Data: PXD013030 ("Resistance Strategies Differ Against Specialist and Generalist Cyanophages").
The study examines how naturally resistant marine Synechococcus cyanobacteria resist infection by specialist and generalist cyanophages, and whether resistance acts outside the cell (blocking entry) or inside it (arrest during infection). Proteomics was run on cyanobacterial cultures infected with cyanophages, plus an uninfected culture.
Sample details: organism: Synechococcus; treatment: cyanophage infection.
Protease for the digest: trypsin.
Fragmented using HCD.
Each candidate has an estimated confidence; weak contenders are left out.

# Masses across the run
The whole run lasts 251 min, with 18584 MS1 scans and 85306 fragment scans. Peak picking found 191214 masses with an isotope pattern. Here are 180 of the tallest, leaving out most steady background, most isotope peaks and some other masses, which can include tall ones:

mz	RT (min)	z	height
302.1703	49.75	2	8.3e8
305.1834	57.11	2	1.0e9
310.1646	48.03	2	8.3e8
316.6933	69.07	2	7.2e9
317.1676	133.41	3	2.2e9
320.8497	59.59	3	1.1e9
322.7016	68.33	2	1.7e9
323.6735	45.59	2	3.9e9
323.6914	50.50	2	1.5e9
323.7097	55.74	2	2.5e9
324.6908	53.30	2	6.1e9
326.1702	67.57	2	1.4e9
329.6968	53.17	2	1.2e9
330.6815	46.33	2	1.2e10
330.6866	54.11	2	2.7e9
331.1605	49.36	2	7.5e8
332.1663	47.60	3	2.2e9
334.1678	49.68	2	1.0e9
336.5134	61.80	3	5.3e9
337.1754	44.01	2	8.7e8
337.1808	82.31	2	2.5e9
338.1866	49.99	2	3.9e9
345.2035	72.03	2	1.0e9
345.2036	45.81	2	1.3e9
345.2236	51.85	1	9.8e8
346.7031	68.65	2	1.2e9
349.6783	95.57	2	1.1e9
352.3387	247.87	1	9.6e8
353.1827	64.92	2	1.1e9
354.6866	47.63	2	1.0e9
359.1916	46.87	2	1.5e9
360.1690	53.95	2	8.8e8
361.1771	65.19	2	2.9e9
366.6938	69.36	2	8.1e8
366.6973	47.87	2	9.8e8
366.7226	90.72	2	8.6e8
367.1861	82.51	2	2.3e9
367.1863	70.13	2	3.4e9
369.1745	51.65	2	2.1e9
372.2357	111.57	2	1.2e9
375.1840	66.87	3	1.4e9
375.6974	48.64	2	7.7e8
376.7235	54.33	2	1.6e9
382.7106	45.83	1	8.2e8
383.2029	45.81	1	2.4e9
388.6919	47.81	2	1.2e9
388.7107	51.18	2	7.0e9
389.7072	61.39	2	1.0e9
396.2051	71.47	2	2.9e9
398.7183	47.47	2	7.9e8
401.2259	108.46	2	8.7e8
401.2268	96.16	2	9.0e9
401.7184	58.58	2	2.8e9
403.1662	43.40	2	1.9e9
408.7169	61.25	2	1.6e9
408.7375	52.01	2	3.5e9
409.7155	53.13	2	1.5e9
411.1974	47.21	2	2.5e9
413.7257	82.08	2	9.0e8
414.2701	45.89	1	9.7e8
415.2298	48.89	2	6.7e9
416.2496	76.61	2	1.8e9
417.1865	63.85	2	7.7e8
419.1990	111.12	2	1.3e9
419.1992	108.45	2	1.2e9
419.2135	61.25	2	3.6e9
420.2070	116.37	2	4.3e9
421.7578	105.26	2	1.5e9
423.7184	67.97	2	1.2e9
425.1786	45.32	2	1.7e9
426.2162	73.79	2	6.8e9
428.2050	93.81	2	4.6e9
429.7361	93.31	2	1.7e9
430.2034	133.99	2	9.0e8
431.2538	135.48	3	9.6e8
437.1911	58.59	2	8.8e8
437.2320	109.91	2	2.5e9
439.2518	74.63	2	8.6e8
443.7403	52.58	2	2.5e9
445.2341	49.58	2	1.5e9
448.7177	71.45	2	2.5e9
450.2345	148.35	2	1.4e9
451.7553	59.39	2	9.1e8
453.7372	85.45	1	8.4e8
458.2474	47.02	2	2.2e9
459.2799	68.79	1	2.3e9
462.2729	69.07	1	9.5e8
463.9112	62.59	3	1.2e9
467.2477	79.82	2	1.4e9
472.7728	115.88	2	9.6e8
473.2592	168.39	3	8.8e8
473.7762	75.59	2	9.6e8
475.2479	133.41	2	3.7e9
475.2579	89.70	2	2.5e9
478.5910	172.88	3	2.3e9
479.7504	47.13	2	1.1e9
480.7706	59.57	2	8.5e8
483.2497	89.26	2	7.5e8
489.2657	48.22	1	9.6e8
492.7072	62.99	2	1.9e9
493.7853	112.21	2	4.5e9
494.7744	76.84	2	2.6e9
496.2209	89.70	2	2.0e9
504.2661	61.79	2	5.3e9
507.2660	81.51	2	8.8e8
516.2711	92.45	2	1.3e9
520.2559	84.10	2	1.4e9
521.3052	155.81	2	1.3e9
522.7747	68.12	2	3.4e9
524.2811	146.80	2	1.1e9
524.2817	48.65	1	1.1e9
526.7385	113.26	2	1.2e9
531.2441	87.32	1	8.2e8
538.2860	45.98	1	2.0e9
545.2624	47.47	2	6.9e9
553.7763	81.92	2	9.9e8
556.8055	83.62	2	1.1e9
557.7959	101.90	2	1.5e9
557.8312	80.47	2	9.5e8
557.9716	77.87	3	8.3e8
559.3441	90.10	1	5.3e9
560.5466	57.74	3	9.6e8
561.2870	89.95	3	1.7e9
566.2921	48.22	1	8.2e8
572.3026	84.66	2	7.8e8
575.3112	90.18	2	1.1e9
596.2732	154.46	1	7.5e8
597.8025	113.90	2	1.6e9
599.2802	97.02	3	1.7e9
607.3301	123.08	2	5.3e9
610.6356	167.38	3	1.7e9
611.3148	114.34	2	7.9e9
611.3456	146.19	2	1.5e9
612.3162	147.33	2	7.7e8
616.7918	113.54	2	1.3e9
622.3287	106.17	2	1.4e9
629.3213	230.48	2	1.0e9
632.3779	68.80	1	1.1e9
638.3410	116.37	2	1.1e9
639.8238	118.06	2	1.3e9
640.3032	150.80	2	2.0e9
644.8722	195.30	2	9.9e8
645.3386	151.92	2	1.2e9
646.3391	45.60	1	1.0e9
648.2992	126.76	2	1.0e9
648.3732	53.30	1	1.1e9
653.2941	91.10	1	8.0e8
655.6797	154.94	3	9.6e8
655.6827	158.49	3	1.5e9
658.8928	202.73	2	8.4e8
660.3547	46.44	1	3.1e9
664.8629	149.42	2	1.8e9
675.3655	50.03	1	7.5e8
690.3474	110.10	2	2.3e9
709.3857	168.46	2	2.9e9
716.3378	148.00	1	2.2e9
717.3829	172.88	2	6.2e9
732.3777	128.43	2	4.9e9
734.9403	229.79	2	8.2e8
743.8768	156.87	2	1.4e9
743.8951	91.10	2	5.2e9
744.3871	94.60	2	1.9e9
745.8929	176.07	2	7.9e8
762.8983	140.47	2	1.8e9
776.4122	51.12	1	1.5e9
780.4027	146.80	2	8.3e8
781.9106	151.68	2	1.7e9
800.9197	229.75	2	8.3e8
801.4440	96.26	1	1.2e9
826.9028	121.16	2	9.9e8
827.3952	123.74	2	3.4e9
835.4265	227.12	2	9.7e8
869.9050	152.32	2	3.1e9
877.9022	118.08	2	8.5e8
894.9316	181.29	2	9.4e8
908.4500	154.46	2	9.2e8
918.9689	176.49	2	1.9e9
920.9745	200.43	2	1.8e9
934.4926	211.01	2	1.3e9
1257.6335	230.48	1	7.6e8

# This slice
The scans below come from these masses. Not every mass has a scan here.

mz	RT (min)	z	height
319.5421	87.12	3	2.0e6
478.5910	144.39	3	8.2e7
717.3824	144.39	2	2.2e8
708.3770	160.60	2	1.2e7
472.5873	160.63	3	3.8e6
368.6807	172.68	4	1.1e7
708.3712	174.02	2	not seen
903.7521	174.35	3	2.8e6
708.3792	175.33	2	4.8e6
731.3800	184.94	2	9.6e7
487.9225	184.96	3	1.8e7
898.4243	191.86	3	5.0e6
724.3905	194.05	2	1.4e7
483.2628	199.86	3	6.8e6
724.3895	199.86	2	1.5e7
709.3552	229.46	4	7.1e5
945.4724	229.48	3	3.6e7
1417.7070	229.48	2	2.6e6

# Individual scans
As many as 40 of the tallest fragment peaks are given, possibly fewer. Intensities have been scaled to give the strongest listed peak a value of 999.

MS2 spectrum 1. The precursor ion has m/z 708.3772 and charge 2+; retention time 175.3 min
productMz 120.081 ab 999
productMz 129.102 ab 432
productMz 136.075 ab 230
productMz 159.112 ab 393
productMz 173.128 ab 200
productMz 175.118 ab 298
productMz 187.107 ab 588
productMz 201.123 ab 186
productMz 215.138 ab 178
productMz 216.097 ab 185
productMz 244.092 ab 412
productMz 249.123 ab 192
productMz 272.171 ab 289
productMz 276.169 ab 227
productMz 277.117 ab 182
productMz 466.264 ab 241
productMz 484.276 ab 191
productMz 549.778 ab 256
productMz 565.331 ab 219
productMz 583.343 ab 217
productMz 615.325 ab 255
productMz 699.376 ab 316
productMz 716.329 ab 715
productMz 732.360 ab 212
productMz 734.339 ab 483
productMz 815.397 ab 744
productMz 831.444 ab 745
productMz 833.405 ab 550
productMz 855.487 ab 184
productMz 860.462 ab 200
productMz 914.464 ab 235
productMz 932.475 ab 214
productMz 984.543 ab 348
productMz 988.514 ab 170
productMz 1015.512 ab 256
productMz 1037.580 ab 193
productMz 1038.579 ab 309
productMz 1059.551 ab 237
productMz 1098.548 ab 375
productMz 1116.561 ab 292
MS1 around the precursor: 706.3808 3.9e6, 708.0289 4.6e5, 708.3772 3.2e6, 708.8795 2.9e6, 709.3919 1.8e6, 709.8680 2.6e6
Possible sequences:
  SVITT[Dehydrated]VVGAADSASR, 85%
Annotation:
- 159.112: a2
- 175.118: y1
- 187.107: b2
- 215.138: int. IT
- 466.264: b5-H2O
- 484.276: b5
- 549.778: y12-H2O²⁺
- 565.331: b6-H2O
- 583.343: b6
- 615.325: y13²⁺
- 699.376: precursor-H2O²⁺
- 716.329: y8-H2O
- 734.339: y8
- 815.397: y9-H2O
- 833.405: y9
- 914.464: y10-H2O
- 932.475: y10
- 1015.512: y11
- 1098.548: y12-H2O
- 1116.561: y12

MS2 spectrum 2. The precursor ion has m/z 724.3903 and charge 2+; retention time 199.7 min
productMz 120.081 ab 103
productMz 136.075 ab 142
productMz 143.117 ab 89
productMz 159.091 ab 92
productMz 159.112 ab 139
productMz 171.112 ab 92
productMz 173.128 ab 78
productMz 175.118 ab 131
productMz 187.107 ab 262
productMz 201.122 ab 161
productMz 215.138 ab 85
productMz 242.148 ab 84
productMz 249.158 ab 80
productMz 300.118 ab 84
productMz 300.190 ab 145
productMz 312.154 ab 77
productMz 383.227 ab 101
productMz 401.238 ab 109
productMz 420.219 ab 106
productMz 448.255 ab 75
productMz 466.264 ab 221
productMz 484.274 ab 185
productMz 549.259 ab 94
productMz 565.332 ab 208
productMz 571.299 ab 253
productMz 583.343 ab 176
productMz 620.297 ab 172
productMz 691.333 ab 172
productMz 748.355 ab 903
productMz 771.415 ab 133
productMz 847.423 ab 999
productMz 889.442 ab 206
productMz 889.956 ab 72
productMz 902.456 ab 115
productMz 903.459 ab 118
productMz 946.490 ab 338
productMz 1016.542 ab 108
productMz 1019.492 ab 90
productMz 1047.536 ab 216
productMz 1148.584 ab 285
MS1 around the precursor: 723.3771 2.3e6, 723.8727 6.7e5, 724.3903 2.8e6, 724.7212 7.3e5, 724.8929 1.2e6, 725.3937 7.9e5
Possible sequences: no confident match

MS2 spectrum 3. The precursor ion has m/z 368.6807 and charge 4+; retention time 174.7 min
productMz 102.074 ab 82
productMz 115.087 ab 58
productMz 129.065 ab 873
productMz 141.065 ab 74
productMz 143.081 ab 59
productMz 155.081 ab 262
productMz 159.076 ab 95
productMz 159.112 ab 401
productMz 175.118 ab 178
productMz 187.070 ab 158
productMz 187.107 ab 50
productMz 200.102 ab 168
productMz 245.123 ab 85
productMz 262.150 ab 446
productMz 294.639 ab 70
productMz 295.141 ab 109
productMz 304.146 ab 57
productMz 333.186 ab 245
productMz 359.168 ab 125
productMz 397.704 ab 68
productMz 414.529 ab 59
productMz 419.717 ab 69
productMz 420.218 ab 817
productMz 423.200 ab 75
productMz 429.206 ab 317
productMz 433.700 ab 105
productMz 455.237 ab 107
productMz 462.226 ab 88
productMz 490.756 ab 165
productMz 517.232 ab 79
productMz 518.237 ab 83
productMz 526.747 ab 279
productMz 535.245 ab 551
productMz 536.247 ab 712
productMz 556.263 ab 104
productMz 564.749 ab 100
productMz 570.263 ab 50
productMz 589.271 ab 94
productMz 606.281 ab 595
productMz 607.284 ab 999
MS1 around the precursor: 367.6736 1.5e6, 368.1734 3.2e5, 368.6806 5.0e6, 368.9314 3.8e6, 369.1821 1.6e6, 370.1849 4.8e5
Possible sequences: none found

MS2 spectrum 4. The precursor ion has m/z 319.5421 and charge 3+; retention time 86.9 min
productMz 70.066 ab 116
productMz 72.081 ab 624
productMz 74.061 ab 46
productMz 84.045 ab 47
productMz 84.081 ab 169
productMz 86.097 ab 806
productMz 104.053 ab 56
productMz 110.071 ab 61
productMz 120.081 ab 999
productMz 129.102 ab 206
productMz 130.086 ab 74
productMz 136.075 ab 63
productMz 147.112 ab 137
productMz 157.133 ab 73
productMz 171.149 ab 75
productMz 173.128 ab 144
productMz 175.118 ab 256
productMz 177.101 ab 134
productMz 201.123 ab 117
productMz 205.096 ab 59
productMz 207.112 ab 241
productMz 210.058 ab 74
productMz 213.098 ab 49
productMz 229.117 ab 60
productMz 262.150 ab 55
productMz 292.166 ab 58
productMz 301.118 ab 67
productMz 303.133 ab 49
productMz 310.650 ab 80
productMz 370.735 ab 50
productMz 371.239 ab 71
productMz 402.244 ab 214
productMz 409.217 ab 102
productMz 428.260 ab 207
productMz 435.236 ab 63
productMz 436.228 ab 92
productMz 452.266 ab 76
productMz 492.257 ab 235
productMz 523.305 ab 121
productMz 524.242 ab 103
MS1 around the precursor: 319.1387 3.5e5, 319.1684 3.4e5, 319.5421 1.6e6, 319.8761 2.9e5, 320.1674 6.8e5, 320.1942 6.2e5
Possible sequences: none found

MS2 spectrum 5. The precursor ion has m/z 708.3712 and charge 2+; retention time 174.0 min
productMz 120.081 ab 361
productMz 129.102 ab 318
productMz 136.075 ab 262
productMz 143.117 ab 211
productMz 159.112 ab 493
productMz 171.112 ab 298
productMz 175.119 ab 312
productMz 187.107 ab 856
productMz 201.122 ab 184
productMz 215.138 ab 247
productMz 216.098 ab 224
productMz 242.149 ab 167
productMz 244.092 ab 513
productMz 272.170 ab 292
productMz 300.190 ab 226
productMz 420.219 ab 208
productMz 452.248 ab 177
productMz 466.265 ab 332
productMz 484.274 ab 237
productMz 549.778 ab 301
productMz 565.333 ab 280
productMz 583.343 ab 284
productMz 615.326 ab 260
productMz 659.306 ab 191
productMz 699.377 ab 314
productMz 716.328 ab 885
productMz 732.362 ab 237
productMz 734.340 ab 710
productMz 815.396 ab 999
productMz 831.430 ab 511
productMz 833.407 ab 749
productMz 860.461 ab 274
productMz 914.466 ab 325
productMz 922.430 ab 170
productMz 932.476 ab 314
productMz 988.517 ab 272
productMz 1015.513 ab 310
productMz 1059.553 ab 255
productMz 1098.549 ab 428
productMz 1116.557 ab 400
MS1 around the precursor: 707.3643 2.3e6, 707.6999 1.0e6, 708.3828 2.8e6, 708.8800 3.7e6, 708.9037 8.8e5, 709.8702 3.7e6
The same precursor as scan 1. Shared peaks include that scan's b6, y1, y8, y9, y10, y11, y12 and y13²⁺.
Possible sequences:
  SVITT[Dehydrated]VVGAADSASR, 80%
  SVITTVVGAAD[Dehydrated]SASR, 10%
Same sequence; the site is what is uncertain.
Annotation under the best match:
- 159.112: a2
- 175.119: y1
- 187.107: b2
- 215.138: int. IT
- 300.190: b3
- 420.219: y4
- 466.265: b5-H2O
- 484.274: b5
- 549.778: y12-H2O²⁺
- 565.333: b6-H2O
- 583.343: b6
- 615.326: y13²⁺
- 659.306: y7-H2O
- 716.328: y8-H2O
- 734.340: y8
- 815.396: y9-H2O
- 833.407: y9
- 914.466: y10-H2O
- 932.476: y10
- 1015.513: y11
- 1098.549: y12-H2O
- 1116.557: y12

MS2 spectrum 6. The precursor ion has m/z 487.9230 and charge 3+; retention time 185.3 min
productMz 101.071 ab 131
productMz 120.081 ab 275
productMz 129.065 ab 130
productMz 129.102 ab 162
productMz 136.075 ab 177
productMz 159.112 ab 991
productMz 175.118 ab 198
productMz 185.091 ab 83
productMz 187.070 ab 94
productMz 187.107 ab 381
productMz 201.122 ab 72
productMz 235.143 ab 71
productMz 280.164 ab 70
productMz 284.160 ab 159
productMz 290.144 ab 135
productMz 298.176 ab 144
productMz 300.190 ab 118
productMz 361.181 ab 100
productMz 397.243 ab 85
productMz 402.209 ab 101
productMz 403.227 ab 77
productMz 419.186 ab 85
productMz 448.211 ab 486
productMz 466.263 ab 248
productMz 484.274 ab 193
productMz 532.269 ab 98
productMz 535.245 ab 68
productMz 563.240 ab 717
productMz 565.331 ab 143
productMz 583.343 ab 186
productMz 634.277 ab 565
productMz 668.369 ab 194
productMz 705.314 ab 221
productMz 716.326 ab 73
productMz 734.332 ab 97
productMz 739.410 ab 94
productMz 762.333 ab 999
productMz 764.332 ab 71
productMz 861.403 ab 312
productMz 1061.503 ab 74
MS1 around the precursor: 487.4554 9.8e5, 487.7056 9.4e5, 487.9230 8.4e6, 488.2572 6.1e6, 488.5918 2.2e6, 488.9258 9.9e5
Possible sequences:
  SVITTVVGAADSAS[Formyl]R, 90%
Annotation:
- 101.071: int. GA-CO
- 129.065: int. GA
- 159.112: a2
- 175.118: y1
- 187.070: int. AD
- 187.107: b2
- 201.122: int. TV
- 290.144: y2
- 300.190: b3
- 361.181: y3
- 448.211: y4
- 484.274: b5-H2O
- 563.240: y5
- 583.343: b6-H2O
- 634.277: y6
- 705.314: y7
- 762.333: y8
- 861.403: y9

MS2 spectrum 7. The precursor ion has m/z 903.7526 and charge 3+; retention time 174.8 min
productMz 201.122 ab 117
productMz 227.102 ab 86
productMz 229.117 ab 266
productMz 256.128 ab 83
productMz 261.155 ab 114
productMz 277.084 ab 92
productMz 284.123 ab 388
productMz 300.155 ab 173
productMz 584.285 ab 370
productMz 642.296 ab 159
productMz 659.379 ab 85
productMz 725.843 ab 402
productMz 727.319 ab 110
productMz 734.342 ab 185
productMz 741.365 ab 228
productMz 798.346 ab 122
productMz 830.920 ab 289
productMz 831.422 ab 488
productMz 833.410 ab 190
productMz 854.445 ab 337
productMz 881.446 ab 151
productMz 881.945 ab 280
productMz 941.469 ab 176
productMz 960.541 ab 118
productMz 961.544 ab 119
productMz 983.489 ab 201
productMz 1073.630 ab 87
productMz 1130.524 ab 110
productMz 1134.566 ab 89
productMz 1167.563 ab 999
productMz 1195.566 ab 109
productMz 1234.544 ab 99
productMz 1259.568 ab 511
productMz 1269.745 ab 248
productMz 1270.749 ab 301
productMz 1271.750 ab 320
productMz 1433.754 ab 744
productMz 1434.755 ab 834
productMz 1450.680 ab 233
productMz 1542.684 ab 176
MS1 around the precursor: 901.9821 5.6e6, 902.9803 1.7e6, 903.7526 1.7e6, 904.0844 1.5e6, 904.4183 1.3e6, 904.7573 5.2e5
Possible sequences:
  GQYGHVVIEM[Oxidation]EPGEPESGFEFINK, 90%
Annotation:
- 261.155: y2
- 284.123: int. EPG
- 584.285: y10²⁺
- 642.296: b6
- 725.843: y13²⁺
- 741.365: b7
- 854.445: b8
- 941.469: y8
- 983.489: b9
- 1130.524: b10
- 1167.563: y10
- 1195.566: b11-CH4SO
- 1259.568: b11
- 1450.680: y13
- 1542.684: b14

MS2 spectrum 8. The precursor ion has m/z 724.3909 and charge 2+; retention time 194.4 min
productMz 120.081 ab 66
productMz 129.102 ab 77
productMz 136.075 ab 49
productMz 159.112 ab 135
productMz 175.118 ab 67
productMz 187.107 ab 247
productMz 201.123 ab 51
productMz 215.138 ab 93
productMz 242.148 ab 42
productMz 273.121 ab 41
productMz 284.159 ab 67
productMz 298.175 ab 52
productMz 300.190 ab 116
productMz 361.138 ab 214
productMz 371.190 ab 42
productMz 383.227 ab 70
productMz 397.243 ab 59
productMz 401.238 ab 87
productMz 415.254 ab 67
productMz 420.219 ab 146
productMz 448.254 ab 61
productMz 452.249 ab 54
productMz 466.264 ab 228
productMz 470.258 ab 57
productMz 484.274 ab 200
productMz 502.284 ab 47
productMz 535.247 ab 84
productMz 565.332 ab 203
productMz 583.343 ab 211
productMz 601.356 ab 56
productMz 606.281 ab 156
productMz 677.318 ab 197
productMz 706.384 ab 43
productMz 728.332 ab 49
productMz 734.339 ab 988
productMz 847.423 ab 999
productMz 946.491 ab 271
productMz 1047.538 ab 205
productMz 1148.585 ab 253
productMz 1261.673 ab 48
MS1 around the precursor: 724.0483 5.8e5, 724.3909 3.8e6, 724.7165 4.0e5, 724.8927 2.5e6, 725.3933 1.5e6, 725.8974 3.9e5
Possible sequences: unidentified

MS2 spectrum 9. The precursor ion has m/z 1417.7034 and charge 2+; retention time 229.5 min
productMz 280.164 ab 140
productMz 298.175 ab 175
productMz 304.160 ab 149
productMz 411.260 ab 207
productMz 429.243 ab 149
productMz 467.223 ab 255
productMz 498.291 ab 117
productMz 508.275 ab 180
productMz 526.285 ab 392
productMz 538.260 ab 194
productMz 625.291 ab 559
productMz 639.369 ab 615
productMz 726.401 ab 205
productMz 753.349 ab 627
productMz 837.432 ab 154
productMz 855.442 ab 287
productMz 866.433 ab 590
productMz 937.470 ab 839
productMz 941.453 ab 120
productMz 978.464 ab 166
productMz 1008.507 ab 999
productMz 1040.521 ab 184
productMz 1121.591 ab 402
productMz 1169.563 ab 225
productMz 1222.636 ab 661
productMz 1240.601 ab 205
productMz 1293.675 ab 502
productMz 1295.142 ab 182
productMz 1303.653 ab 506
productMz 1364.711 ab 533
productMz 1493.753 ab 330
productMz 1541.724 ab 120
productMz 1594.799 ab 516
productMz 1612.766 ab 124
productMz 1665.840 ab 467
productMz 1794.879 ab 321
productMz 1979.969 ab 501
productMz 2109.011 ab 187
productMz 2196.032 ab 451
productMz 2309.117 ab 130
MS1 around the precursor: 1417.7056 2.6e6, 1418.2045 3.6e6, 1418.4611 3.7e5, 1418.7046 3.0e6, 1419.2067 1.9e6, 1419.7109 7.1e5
Possible sequences:
  LDPSLLSEGQEATEAATLAALQSAYER, 99%
Annotation:
- 298.175: a3
- 304.160: y2
- 411.260: int. PSLL
- 467.223: y3
- 498.291: a5
- 508.275: b5-H2O
- 526.285: b5
- 538.260: y4
- 625.291: y5
- 639.369: b6
- 726.401: b7
- 753.349: y6
- 837.432: b8-H2O
- 855.442: b8
- 866.433: y7
- 937.470: y8
- 1008.507: y9
- 1040.521: b10
- 1121.591: y10
- 1169.563: b11
- 1222.636: y11
- 1240.601: b12
- 1293.675: y12
- 1295.142: y25-NH3²⁺
- 1303.653: y25²⁺
- 1364.711: y13
- 1493.753: y14
- 1541.724: b15
- 1594.799: y15
- 1612.766: b16
- 1665.840: y16
- 1794.879: y17
- 1979.969: y19
- 2109.011: y20
- 2196.032: y21
- 2309.117: y22

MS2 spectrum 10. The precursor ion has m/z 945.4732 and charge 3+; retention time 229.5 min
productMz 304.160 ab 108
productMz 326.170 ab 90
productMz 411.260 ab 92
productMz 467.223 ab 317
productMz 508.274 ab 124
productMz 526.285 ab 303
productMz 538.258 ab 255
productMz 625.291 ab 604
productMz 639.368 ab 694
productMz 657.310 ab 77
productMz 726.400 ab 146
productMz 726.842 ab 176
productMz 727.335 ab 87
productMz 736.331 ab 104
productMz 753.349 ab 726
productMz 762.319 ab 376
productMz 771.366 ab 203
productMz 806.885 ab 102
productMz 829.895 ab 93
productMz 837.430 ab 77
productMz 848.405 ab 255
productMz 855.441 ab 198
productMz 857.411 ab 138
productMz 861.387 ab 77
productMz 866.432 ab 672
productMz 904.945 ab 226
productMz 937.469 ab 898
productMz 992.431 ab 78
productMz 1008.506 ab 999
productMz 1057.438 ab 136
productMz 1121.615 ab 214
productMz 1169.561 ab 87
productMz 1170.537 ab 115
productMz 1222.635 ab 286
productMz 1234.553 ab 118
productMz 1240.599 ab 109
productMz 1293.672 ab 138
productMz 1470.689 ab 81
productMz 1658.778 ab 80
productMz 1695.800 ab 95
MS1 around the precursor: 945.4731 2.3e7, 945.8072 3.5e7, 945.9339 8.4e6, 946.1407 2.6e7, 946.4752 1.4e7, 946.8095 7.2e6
Same neutral mass as scan 9, at another charge and at about the same time. The peaks in common include that scan's y4, y5, y6, y7, y8, y9, y11 and y12.
Possible sequences:
  LDPSLLSEGQEATEAATLAALQSAYER, 99%
Annotation:
- 304.160: y2
- 326.170: b3
- 411.260: int. PSLL
- 467.223: y3
- 508.274: b5-H2O
- 526.285: b5
- 538.258: y4
- 625.291: y5
- 639.368: b6
- 726.400: b7
- 753.349: y6
- 837.430: b8-H2O
- 855.441: b8
- 866.432: y7
- 937.469: y8
- 1008.506: y9
- 1169.561: b11
- 1222.635: y11
- 1240.599: b12
- 1293.672: y12
- 1470.689: b14
- 1695.800: b17-H2O
Further peaks fit a co-eluting peptide: AC[Carbamidomethyl]PLDVLEMVPWDGC[Carbamidomethyl]K, 2+, precursor 945.43. Ions: y6 762.319, y7 861.387, y8 992.431, y10 1234.553, y14 1658.778

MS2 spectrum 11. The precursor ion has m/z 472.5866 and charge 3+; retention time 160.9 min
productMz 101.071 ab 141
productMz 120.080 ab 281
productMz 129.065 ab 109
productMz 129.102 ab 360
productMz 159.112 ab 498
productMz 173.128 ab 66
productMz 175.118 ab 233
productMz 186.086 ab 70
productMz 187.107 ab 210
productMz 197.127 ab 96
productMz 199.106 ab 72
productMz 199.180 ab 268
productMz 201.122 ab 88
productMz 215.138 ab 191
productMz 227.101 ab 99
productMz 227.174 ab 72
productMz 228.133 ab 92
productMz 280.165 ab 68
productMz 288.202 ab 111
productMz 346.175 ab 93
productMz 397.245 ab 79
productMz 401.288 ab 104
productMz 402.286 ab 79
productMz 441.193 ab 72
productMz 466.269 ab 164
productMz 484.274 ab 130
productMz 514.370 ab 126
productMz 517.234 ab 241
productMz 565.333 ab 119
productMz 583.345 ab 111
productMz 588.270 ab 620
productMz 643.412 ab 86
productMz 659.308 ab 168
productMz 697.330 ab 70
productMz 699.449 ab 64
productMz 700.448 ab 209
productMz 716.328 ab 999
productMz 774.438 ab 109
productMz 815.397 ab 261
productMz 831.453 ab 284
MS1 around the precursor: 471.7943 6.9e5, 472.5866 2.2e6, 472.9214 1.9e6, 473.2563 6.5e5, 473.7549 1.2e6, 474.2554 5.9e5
Possible sequences:
  SVITTVVGAAD[Dehydrated]SASR, 50%
  SVITTVVGAADSAS[Dehydrated]R, 20%
  SVITTVVGAADS[Dehydrated]ASR, 20%
Same sequence; the site is what is uncertain.
Annotation under the best match:
- 101.071: int. GA-CO
- 129.065: int. GA
- 159.112: a2
- 173.128: int. TV-CO
- 175.118: y1
- 187.107: b2
- 197.127: int. IT-H2O
- 201.122: int. TV
- 215.138: int. IT
- 228.133: int. VGA
- 484.274: b5-H2O
- 517.234: y5
- 583.345: b6-H2O
- 588.270: y6
- 659.308: y7
- 716.328: y8
- 815.397: y9

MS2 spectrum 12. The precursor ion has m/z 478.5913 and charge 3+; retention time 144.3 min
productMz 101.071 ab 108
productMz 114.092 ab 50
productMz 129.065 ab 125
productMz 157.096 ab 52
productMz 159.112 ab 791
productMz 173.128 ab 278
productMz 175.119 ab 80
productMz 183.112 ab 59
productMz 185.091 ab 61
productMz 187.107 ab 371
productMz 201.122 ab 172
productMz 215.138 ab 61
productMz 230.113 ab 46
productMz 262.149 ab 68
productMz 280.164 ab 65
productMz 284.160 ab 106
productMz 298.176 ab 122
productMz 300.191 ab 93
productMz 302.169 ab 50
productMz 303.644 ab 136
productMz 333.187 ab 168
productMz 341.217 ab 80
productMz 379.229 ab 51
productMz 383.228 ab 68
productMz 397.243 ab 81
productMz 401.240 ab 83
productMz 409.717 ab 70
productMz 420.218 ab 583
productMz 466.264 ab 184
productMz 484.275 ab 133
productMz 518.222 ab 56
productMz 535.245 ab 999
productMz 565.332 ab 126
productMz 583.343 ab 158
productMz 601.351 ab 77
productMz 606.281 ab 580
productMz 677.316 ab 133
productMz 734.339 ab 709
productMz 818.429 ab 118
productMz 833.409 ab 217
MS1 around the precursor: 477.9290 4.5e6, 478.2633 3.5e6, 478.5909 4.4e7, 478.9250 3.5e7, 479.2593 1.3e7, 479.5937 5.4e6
Against scan 1, this peptide measures about 18.01 Da heavier. Shared peaks include scan 1's b2, y1, y8 and y9. Moved by the same mass: that scan's b6 to 601.351.
Possible sequences:
  SVITTVVGAADSASR, 99%
Annotation:
- 101.071: int. GA-CO
- 129.065: int. GA
- 157.096: int. VG
- 159.112: a2
- 173.128: int. TV-CO
- 175.119: y1
- 183.112: int. TV-H2O
- 187.107: b2
- 201.122: int. TV
- 215.138: int. IT
- 262.149: y2
- 284.160: int. TTV-H2O
- 300.191: b3
- 302.169: int. TTV
- 303.644: y6²⁺
- 333.187: y3
- 383.228: b4-H2O
- 401.240: b4
- 420.218: y4
- 484.275: b5-H2O
- 518.222: y5-NH3
- 535.245: y5
- 583.343: b6-H2O
- 601.351: b6
- 606.281: y6
- 677.316: y7
- 734.339: y8
- 833.409: y9

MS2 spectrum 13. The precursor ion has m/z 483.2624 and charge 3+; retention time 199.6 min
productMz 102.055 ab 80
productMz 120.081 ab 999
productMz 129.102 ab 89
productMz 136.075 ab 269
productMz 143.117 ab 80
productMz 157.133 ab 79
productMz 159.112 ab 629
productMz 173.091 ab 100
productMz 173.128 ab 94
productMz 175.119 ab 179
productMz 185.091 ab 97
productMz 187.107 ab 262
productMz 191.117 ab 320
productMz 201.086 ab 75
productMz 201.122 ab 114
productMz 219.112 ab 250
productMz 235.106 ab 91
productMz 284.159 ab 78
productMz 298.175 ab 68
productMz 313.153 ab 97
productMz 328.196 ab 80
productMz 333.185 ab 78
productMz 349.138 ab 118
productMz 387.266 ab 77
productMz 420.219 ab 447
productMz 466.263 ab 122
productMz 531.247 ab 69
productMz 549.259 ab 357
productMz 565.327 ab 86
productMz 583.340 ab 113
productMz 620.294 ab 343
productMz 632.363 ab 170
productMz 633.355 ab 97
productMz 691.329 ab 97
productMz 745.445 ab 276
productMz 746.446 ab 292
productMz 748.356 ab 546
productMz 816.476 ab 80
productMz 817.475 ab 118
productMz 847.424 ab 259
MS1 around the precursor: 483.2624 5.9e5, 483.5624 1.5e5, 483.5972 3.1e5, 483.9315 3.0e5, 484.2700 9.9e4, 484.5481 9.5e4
Possible sequences: none found

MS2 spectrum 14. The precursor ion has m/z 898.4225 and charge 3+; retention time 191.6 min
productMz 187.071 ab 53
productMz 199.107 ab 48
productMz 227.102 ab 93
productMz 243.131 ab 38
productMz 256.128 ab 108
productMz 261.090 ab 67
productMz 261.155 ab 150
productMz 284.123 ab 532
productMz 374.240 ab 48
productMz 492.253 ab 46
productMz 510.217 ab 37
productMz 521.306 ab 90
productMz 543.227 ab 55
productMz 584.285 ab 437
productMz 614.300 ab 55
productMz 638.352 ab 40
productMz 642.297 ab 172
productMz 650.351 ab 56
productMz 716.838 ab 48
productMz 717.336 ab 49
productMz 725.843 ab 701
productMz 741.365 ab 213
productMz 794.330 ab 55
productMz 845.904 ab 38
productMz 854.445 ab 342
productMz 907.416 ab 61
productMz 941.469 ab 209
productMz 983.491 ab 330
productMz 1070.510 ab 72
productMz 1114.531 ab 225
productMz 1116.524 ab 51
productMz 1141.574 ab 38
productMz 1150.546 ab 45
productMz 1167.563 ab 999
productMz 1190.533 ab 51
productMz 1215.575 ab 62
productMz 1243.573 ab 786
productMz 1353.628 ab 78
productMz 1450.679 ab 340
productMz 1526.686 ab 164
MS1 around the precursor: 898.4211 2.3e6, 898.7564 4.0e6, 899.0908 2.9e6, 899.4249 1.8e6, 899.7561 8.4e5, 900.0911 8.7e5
Relative to scan 7, the neutral mass is about 15.99 Da lighter. The peaks in common include that scan's b8, b9, y2, y8, y10, y10²⁺, y13 and y13²⁺. Moved by the same mass: scan 7's b10 to 1114.531, b11 to 1243.573, b14 to 1526.686.
Possible sequences:
  GQYGHVVIEMEPGEPESGFEFINK, 99%
Annotation:
- 187.071: int. GE
- 199.107: int. EP-CO
- 227.102: int. EP
- 243.131: int. IE
- 261.090: int. EM
- 261.155: y2
- 284.123: int. EPG
- 374.240: y3
- 492.253: b9²⁺
- 510.217: int. PGEPE
- 521.306: y4
- 543.227: b5
- 584.285: y10²⁺
- 614.300: a6
- 642.297: b6
- 650.351: y5
- 716.838: y13-H2O²⁺
- 717.336: y13-NH3²⁺
- 725.843: y13²⁺
- 741.365: b7
- 854.445: b8
- 941.469: y8
- 983.491: b9
- 1070.510: y9
- 1114.531: b10
- 1150.546: y10-NH3
- 1167.563: y10
- 1215.575: a11
- 1243.573: b11
- 1353.628: y12
- 1450.679: y13
- 1526.686: b14

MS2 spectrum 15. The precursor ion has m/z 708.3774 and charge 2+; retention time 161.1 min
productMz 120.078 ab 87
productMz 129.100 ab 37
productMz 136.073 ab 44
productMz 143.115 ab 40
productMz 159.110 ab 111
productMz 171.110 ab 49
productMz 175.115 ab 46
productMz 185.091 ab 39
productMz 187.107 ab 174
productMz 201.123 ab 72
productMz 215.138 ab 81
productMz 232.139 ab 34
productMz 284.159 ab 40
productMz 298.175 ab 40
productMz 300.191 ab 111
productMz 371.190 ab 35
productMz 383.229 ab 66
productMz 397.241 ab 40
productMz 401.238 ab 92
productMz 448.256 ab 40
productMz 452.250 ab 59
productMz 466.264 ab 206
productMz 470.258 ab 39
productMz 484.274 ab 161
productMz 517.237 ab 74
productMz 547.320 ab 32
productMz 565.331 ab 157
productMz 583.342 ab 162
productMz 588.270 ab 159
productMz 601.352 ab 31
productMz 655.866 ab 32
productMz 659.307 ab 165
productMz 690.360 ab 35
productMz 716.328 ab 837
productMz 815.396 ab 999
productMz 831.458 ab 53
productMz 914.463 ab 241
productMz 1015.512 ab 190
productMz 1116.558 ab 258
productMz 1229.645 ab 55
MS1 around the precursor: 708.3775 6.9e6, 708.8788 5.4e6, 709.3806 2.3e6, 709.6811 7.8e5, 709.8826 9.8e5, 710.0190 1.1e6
Possible sequences:
  SVITTVVGAAD[Dehydrated]SASR, 50%
  SVITTVVGAADS[Dehydrated]ASR, 20%
  SVITTVVGAADSAS[Dehydrated]R, 20%
Same sequence; the site is what is uncertain.
Annotation under the best match:
- 159.110: a2
- 175.115: y1
- 187.107: b2
- 201.123: int. TV
- 215.138: int. IT
- 300.191: b3
- 383.229: b4-H2O
- 401.238: b4
- 484.274: b5-H2O
- 517.237: y5
- 583.342: b6-H2O
- 588.270: y6
- 601.352: b6
- 659.307: y7
- 716.328: y8
- 815.396: y9
- 914.463: y10
- 1015.512: y11
- 1116.558: y12
- 1229.645: y13

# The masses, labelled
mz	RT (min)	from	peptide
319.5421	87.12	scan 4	unknown
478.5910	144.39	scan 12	SVITTVVGAADSASR
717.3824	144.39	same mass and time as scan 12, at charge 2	SVITTVVGAADSASR
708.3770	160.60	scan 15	SVITTVVGAAD[Dehydrated]SASR (site uncertain)
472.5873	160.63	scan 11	SVITTVVGAAD[Dehydrated]SASR (site uncertain)
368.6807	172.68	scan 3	unknown
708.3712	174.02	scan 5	SVITT[Dehydrated]VVGAADSASR (site uncertain)
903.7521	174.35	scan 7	GQYGHVVIEM[Oxidation]EPGEPESGFEFINK
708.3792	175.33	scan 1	SVITT[Dehydrated]VVGAADSASR
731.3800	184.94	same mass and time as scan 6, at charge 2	SVITTVVGAADSAS[Formyl]R
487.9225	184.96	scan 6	SVITTVVGAADSAS[Formyl]R
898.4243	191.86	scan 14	GQYGHVVIEMEPGEPESGFEFINK
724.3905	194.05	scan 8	unknown
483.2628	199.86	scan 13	unknown
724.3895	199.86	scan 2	unknown
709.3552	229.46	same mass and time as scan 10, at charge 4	LDPSLLSEGQEATEAATLAALQSAYER
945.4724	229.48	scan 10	LDPSLLSEGQEATEAATLAALQSAYER
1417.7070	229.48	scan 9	LDPSLLSEGQEATEAATLAALQSAYER